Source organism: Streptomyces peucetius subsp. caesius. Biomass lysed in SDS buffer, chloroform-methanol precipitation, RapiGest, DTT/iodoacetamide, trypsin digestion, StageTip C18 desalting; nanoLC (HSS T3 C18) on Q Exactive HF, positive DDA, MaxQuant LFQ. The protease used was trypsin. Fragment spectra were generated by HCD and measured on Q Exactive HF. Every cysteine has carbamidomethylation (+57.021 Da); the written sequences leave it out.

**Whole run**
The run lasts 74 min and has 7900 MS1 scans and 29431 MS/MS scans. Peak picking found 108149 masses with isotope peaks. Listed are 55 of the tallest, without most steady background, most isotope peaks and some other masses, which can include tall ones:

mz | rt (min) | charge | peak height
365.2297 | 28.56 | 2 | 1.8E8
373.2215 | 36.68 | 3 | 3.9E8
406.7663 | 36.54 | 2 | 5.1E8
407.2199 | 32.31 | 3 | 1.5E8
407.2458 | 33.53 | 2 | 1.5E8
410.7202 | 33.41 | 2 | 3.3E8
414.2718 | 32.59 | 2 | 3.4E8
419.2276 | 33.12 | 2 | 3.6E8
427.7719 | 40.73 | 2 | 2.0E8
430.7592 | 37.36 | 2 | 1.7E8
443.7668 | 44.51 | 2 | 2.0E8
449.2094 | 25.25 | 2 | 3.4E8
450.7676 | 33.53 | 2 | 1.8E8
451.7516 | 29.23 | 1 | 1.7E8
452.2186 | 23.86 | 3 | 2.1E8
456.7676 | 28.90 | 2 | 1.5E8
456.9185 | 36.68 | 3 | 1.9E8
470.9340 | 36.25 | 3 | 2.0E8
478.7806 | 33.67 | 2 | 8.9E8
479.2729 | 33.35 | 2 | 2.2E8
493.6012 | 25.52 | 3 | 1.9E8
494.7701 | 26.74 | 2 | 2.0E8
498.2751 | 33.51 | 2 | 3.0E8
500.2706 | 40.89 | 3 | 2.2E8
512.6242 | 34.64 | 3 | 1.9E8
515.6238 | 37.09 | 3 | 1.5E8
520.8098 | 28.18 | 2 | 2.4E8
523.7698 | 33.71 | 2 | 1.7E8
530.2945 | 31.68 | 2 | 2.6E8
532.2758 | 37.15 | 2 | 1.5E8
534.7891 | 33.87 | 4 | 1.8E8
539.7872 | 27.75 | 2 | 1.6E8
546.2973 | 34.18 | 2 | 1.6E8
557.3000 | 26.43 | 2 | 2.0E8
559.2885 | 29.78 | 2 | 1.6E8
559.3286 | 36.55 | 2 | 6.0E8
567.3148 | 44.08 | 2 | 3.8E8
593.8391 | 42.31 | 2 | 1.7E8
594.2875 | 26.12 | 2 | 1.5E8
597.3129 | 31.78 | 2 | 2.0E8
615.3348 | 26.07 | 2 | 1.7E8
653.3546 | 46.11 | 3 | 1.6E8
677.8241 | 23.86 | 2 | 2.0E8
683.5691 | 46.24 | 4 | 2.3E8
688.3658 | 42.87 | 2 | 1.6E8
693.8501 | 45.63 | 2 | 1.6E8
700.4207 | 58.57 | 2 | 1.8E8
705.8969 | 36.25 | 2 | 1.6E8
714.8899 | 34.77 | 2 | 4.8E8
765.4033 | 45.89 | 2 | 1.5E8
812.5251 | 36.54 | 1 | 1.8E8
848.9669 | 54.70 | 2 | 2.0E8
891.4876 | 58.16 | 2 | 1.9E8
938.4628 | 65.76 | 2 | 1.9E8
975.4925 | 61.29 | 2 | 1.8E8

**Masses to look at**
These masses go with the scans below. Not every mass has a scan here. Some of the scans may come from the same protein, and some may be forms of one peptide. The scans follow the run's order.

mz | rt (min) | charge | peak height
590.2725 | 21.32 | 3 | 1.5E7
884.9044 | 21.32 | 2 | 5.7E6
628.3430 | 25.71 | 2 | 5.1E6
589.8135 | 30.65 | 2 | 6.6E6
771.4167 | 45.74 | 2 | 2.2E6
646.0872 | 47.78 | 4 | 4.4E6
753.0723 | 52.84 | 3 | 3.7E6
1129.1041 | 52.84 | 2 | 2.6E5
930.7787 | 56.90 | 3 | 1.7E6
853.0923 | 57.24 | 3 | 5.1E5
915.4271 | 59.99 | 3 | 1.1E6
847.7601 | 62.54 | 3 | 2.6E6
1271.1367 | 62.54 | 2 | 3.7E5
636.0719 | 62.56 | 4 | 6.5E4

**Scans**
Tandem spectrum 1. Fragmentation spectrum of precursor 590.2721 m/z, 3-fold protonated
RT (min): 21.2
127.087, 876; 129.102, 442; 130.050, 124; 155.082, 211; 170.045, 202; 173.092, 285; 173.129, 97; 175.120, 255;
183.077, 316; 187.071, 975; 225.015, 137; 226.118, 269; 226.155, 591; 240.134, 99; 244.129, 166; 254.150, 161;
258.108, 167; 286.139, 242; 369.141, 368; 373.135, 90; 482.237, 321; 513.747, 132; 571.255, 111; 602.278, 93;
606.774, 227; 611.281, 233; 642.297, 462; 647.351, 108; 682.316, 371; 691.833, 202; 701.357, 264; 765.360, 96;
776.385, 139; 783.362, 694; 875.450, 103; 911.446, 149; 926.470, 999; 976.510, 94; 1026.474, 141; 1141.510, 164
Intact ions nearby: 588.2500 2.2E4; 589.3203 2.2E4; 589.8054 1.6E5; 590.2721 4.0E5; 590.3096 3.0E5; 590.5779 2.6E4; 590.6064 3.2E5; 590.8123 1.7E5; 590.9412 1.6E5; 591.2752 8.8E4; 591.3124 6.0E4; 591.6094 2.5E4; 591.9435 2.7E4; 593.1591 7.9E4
Fragment assignments: 175.120 -> y1 +R; 482.237 -> y4 +SGY; 611.281 -> y5 +E; 682.316 -> y6 +A; 783.362 -> y7 +T; 911.446 -> y8 +K; 1026.474 -> y9 +D; 513.747 -> y9 2+; 1141.510 -> y10 +D; 571.255 -> y10 2+; 606.774 -> y11 2+ +A; 642.297 -> y12 2+ +A; 691.833 -> y13 2+ +V; 258.108 -> b3 +EAG; 765.360 -> y7-H2O; 183.077 -> b2-H2O; 369.141 -> b4-H2O; 173.092 -> a2; 187.071 -> int GE; 244.129 -> int DK; 286.139 -> int GEV; 373.135 -> int AADD
Sequence: EAGEVAADDKTAESGYR (confidence 0.99)

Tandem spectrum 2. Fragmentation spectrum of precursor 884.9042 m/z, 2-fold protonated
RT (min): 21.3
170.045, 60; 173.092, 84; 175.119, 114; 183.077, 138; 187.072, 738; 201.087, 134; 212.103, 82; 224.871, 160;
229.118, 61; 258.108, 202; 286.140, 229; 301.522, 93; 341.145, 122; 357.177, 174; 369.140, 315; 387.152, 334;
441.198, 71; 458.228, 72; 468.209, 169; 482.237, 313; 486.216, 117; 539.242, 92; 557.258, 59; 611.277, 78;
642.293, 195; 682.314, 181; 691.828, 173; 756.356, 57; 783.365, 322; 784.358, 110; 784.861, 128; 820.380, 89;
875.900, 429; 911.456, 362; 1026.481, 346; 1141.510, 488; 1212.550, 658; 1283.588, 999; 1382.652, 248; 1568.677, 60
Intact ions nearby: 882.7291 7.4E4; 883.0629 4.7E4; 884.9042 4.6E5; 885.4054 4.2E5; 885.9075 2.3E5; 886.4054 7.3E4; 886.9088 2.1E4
Same neutral mass as scan 1, at another charge and at about the same time. Recurring here: that scan's y5, y6, y7, y8, y9, y10, y12 2+ and y13 2+.
Fragment assignments: 175.119 -> y1 +R; 482.237 -> y4 +SGY; 611.277 -> y5 +E; 682.314 -> y6 +A; 783.365 -> y7 +T; 911.456 -> y8 +K; 1026.481 -> y9 +D; 1141.510 -> y10 +D; 1212.550 -> y11 +A; 1283.588 -> y12 +A; 642.293 -> y12 2+; 1382.652 -> y13 +V; 691.828 -> y13 2+; 756.356 -> y14 2+ +E; 784.861 -> y15 2+ +G; 820.380 -> y16 2+ +A; 201.087 -> b2 +EA; 258.108 -> b3 +G; 387.152 -> b4 +E; 486.216 -> b5 +V; 557.258 -> b6 +A; 183.077 -> b2-H2O; 369.140 -> b4-H2O; 468.209 -> b5-H2O; 539.242 -> b6-H2O; 173.092 -> a2; 875.900 -> p-H2O 2+; 187.072 -> int GE; 229.118 -> int EV; 286.140 -> int GEV; 357.177 -> int AGEV
Sequence: EAGEVAADDKTAESGYR (confidence 0.99)

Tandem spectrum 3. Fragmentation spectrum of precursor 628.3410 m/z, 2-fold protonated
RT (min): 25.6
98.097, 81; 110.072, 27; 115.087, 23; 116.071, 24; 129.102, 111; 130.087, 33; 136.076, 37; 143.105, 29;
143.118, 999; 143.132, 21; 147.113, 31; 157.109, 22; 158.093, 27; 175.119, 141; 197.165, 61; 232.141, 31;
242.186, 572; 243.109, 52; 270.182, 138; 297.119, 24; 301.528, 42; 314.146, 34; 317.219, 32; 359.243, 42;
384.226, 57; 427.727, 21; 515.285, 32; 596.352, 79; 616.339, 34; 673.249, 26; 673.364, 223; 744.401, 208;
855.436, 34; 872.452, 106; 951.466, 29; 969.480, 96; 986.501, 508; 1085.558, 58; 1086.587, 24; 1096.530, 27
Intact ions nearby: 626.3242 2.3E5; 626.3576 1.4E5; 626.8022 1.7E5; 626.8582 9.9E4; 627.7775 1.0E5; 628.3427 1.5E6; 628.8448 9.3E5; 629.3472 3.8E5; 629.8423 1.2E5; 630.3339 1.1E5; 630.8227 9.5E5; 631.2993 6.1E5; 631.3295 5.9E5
Fragment assignments: 175.119 -> y1 +R; 616.339 -> y5; 673.364 -> y6 +G; 744.401 -> y7 +A; 872.452 -> y8 +Q; 384.226 -> b5; 157.109 -> y1-H2O; 158.093 -> y1-NH3; 855.436 -> y8-NH3; 115.087 -> a2; 314.146 -> int QAGG
Sequence: AALGAQAGGRMPR (confidence 0.85)
Source protein: DNA polymerase III subunit delta (OGH68_20200, A0ABY6ICU1)

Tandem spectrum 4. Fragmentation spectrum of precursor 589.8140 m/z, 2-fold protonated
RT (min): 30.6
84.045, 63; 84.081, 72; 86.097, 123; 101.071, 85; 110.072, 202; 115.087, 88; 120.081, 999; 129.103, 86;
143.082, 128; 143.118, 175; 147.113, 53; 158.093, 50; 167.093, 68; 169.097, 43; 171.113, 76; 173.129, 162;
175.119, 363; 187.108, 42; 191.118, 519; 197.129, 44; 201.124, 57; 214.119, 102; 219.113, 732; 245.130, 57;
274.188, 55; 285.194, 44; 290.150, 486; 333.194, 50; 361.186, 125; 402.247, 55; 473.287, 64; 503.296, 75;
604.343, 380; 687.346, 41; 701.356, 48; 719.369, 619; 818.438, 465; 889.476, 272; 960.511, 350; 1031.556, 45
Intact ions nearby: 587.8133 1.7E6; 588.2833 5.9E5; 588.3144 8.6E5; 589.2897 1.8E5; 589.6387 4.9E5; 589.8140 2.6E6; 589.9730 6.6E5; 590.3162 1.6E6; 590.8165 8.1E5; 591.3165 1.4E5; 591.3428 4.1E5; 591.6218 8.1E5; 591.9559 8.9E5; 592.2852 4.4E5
Fragment assignments: 175.119 -> y1 +R; 274.188 -> y2 +V; 402.247 -> y3 +Q; 503.296 -> y4 +T; 604.343 -> y5 +T; 719.369 -> y6 +D; 818.438 -> y7 +V; 889.476 -> y8 +A; 960.511 -> y9 +A; 1031.556 -> y10 +A; 219.113 -> b2 +FA; 290.150 -> b3 +A; 361.186 -> b4 +A; 158.093 -> y1-NH3; 701.356 -> y6-H2O; 191.118 -> a2; 333.194 -> a4; 115.087 -> int AA-CO; 143.082 -> int AA; 143.118 -> int AV-CO; 171.113 -> int AV; 214.119 -> int AAA; 84.045 -> immonium Q-NH3; 101.071 -> immonium Q; 120.081 -> immonium F
Sequence: FAAAVDTTQVR (confidence 0.99)

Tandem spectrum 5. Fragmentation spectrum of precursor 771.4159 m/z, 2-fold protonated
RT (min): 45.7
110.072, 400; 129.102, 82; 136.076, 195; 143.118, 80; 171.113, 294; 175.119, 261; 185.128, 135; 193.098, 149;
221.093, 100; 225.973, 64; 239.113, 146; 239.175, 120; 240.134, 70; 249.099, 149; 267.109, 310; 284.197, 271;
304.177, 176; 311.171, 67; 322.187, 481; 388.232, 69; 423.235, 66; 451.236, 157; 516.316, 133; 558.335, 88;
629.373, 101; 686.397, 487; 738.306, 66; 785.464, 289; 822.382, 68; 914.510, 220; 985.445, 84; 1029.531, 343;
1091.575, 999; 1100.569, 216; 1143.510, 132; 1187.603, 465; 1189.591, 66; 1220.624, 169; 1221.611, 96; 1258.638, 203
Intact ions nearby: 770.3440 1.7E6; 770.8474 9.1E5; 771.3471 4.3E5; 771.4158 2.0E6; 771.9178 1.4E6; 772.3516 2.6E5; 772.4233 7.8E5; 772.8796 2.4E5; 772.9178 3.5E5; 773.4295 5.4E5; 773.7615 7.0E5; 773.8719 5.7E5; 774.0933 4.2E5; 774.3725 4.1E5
Fragment assignments: 175.119 -> y1 +R; 388.232 -> y4 +AAA; 558.335 -> y6 +AV; 629.373 -> y7 +A; 686.397 -> y8 +G; 785.464 -> y9 +V; 914.510 -> y10 +E; 1029.531 -> y11 +D; 1100.569 -> y12 +A; 1187.603 -> y13 +S; 1258.638 -> y14 +A; 171.113 -> b2 +VA; 284.197 -> b3 +L; 143.118 -> a2; 185.128 -> int AL
Sequence: VALASADEVGAAVAAAR (confidence 0.90)

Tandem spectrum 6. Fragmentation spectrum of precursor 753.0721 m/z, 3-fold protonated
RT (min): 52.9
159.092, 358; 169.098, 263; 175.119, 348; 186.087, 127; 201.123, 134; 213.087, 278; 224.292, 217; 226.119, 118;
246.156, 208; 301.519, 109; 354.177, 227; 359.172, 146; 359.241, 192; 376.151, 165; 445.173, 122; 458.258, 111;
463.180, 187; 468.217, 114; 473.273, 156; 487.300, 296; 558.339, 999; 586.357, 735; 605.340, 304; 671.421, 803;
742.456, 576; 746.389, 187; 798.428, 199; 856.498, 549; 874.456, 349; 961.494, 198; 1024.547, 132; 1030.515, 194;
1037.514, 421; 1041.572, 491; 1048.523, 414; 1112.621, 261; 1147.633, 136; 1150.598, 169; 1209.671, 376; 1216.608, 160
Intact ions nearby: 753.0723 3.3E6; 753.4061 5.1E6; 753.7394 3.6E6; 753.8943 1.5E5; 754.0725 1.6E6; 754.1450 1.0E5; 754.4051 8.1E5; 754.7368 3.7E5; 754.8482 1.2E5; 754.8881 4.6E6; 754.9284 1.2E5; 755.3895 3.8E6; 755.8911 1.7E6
Fragment assignments: 175.119 -> y1 +R; 246.156 -> y2 +A; 359.241 -> y3 +L; 487.300 -> y4 +Q; 558.339 -> y5 +A; 671.421 -> y6 +L; 742.456 -> y7 +A; 856.498 -> y8 +N; 1041.572 -> y10 +GQ; 1112.621 -> y11 +A; 1209.671 -> y12 +P; 605.340 -> y12 2+; 473.273 -> b5; 586.357 -> b6 +L; 798.428 -> b8 +PD; 961.494 -> b9 +Y; 1048.523 -> b10 +S; 1216.608 -> b12 +PA; 1024.547 -> y10-NH3; 1030.515 -> b10-H2O; 169.098 -> int PA; 186.087 -> int GQ; 213.087 -> int PD; 226.119 -> int PAG; 354.177 -> int PAGQ; 376.151 -> int PDY; 463.180 -> int PDYS; 468.217 -> int PAGQN
Sequence: KSSGLLPDYSPAGQNALAQLAR (confidence 0.99)

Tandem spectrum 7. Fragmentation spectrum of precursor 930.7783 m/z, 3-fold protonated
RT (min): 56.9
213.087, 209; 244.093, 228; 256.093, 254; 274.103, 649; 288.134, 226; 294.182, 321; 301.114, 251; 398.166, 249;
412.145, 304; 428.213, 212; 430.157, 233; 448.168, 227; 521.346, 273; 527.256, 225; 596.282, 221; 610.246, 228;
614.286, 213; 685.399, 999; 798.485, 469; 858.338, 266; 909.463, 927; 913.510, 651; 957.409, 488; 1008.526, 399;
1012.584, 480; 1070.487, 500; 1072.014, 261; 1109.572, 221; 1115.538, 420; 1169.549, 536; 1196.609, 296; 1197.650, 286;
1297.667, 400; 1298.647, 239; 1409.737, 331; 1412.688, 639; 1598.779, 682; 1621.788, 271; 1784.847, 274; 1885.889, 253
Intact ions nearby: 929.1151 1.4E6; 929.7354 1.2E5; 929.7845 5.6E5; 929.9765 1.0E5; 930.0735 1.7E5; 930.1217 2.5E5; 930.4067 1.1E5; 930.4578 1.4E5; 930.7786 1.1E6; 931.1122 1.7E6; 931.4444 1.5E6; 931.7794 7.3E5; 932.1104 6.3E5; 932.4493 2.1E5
Fragment assignments: 294.182 -> y2 +FK; 521.346 -> y4 +KV; 909.463 -> y8; 1008.526 -> y9 +V; 1109.572 -> y10 +T; 1196.609 -> y11 +S; 1297.667 -> y12 +T; 1412.688 -> y13 +D; 1598.779 -> y14 +W; 1784.847 -> y15 +W; 1885.889 -> y16 +T; 1072.014 -> y19 2+ +GTV; 1115.538 -> y20 2+ +S; 448.168 -> b5; 244.093 -> b3-H2O; 301.114 -> b4-H2O; 430.157 -> b5-H2O; 256.093 -> int SGE-H2O; 274.103 -> int SGE; 288.134 -> int TW
Sequence: SSSGELSGTVTWWDTSTVGSEDKVFK (confidence 0.99)
Probably mixed in: GHGTENDFVIVPDPDNAVDLPAATVAR [z=3] - 685.399 -> y7; 798.485 -> y8; 858.338 -> b8; 913.510 -> y9; 957.409 -> b9; 1012.584 -> y10; 1070.487 -> b10; 1169.549 -> b11; 1197.650 -> y12; 1409.737 -> y14

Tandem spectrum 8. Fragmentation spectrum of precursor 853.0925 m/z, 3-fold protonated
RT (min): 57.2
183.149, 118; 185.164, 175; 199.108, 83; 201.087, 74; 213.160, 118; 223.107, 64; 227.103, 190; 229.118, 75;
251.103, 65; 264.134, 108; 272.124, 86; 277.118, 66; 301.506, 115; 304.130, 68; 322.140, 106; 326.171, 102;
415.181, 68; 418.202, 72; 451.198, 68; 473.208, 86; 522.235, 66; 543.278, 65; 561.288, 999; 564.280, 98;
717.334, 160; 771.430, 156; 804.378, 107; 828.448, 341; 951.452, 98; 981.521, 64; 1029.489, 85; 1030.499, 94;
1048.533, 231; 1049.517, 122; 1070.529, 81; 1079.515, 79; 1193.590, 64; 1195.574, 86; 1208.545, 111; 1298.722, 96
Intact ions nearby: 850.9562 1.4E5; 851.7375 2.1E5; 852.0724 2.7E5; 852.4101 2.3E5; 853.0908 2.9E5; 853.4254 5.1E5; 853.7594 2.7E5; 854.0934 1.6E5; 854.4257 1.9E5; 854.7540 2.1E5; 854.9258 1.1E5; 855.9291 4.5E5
Fragment assignments: 561.288 -> y5; 771.430 -> y7 +PI; 828.448 -> y8 +G; 1048.533 -> y10 +GY; 1195.574 -> y11 +M[Oxidation]; 213.160 -> b2 +LV; 543.278 -> y5-H2O; 185.164 -> a2; 199.108 -> int EP-CO; 223.107 -> int SY-CO; 227.103 -> int EP; 229.118 -> int VE; 251.103 -> int SY; 304.130 -> int SYA-H2O; 322.140 -> int SYA; 326.171 -> int VEP; 415.181 -> int PSTE; 473.208 -> int PEVM[Oxidation]
Sequence: LVSYAFAGVEPEVM[Oxidation]GYGPIPSTEK (confidence 0.90)

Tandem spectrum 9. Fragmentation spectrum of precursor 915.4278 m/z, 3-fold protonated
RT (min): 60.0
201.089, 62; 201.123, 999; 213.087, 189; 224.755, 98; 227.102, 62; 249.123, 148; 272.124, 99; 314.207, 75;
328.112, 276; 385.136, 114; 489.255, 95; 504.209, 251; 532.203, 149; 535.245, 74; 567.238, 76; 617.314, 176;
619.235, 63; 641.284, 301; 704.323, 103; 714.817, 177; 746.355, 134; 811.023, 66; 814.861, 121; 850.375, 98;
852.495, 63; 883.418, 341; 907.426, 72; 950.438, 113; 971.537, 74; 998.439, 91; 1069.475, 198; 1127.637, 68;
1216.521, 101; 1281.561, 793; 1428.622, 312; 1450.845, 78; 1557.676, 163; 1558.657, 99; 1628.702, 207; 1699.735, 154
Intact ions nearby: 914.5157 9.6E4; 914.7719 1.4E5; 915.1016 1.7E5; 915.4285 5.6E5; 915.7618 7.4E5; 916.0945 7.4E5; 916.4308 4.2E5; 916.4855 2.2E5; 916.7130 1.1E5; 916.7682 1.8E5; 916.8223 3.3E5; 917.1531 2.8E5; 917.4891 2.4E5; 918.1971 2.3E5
Fragment assignments: 489.255 -> y3 +WQR; 617.314 -> y4 +Q; 746.355 -> y5 +E; 883.418 -> y6 +H; 998.439 -> y7 +D; 1069.475 -> y8 +A; 535.245 -> y8 2+; 1281.561 -> y10 +PD; 641.284 -> y10 2+; 1428.622 -> y11 +F; 714.817 -> y11 2+; 1557.676 -> y12 +E; 1628.702 -> y13 +A; 814.861 -> y13 2+; 1699.735 -> y14 +A; 850.375 -> y14 2+; 950.438 -> y16 2+ +SL; 811.023 -> y21 3+; 201.123 -> b2 +TV; 314.207 -> b3 +L; 213.087 -> int PD; 272.124 -> int AAE; 328.112 -> int PDD; 385.136 -> int PDDG; 532.203 -> int PDDGF; 619.235 -> int PDDGFS
Sequence: TVLPDDGFSLAAEFPDADHEQWQR (confidence 0.99)

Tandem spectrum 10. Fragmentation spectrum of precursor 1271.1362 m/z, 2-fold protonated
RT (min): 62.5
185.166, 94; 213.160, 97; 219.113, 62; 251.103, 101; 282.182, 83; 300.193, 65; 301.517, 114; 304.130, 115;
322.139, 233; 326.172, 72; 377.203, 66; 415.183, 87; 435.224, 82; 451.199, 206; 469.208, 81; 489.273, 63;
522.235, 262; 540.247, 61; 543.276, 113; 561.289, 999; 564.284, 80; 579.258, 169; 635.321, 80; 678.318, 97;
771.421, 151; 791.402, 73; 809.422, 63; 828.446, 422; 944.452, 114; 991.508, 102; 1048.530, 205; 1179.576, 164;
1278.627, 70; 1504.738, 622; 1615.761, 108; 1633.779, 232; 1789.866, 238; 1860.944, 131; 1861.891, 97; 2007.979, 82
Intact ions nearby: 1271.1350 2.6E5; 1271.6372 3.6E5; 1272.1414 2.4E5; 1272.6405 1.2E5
Compared with scan 8, the neutral mass is about 16.00 Da lighter. Recurring here: scan 8's b2, y5, y7, y8 and y10. Shifted by that mass: that scan's y11 to 1179.576.
Fragment assignments: 377.203 -> y3 +TEK; 561.289 -> y5 +PS; 771.421 -> y7 +PI; 828.446 -> y8 +G; 991.508 -> y9 +Y; 1048.530 -> y10 +G; 1179.576 -> y11 +M; 1278.627 -> y12 +V; 1504.738 -> y14 +PE; 1633.779 -> y15 +E; 1789.866 -> y17 +GV; 2007.979 -> y19 +FA; 213.160 -> b2 +LV; 300.193 -> b3 +S; 809.422 -> b8; 543.276 -> y5-H2O; 1615.761 -> y15-H2O; 282.182 -> b3-H2O; 791.402 -> b8-H2O; 185.166 -> a2; 219.113 -> int AF; 251.103 -> int SY; 304.130 -> int SYA-H2O; 322.139 -> int SYA; 326.172 -> int VEP; 415.183 -> int PSTE; 451.199 -> int VMGY; 469.208 -> int SYAF
Sequence: LVSYAFAGVEPEVMGYGPIPSTEK (confidence 0.99)

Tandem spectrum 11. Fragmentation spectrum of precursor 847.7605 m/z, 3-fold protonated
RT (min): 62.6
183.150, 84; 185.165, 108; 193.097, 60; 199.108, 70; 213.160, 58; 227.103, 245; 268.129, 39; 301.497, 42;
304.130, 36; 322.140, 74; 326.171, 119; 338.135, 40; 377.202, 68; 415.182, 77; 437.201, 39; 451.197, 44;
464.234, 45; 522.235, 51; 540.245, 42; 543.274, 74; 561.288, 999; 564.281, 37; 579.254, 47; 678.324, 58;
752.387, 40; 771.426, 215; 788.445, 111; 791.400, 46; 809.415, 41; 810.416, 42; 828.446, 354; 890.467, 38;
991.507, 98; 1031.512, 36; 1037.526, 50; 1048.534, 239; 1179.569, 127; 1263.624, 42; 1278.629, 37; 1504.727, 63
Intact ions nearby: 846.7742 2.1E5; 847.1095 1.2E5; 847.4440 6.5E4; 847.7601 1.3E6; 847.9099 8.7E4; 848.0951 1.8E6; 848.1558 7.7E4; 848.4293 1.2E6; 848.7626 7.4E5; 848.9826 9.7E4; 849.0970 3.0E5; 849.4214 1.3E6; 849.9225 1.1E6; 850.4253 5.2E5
Same neutral mass as scan 10, at another charge and at about the same time. Shared peaks include scan 10's y5, y7, y8, y9, y10, y11, y12 and y14.
Fragment assignments: 377.202 -> y3 +TEK; 464.234 -> y4 +S; 561.288 -> y5 +P; 771.426 -> y7 +PI; 828.446 -> y8 +G; 991.507 -> y9 +Y; 1048.534 -> y10 +G; 1179.569 -> y11 +M; 1278.629 -> y12 +V; 1504.727 -> y14 +PE; 213.160 -> b2 +LV; 752.387 -> b7; 809.415 -> b8 +G; 1037.526 -> b10 +VE; 1263.624 -> b12 +PE; 543.274 -> y5-H2O; 1031.512 -> y10-NH3; 791.400 -> b8-H2O; 890.467 -> b9-H2O; 185.165 -> a2; 199.108 -> int EP-CO; 227.103 -> int EP; 304.130 -> int SYA-H2O; 322.140 -> int SYA; 326.171 -> int VEP; 415.182 -> int PSTE; 451.197 -> int VMGY; 810.416 -> b8 isotope
Sequence: LVSYAFAGVEPEVMGYGPIPSTEK (confidence 0.99)

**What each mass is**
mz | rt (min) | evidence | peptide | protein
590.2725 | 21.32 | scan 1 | EAGEVAADDKTAESGYR | -
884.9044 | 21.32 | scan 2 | EAGEVAADDKTAESGYR | -
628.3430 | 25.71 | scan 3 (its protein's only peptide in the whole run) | AALGAQAGGRMPR | DNA polymerase III subunit delta (A0ABY6ICU1) (rests on one peptide)
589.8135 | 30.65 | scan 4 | FAAAVDTTQVR | -
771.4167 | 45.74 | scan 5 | VALASADEVGAAVAAAR | -
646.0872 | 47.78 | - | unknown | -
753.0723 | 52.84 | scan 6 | KSSGLLPDYSPAGQNALAQLAR | -
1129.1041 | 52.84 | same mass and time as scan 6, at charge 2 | KSSGLLPDYSPAGQNALAQLAR | -
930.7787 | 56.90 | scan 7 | SSSGELSGTVTWWDTSTVGSEDKVFK | -
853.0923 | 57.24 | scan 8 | LVSYAFAGVEPEVM[Oxidation]GYGPIPSTEK | -
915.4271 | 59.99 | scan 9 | TVLPDDGFSLAAEFPDADHEQWQR | -
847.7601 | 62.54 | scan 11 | LVSYAFAGVEPEVMGYGPIPSTEK | -
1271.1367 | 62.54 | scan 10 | LVSYAFAGVEPEVMGYGPIPSTEK | -
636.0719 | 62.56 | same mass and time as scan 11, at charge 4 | LVSYAFAGVEPEVMGYGPIPSTEK | -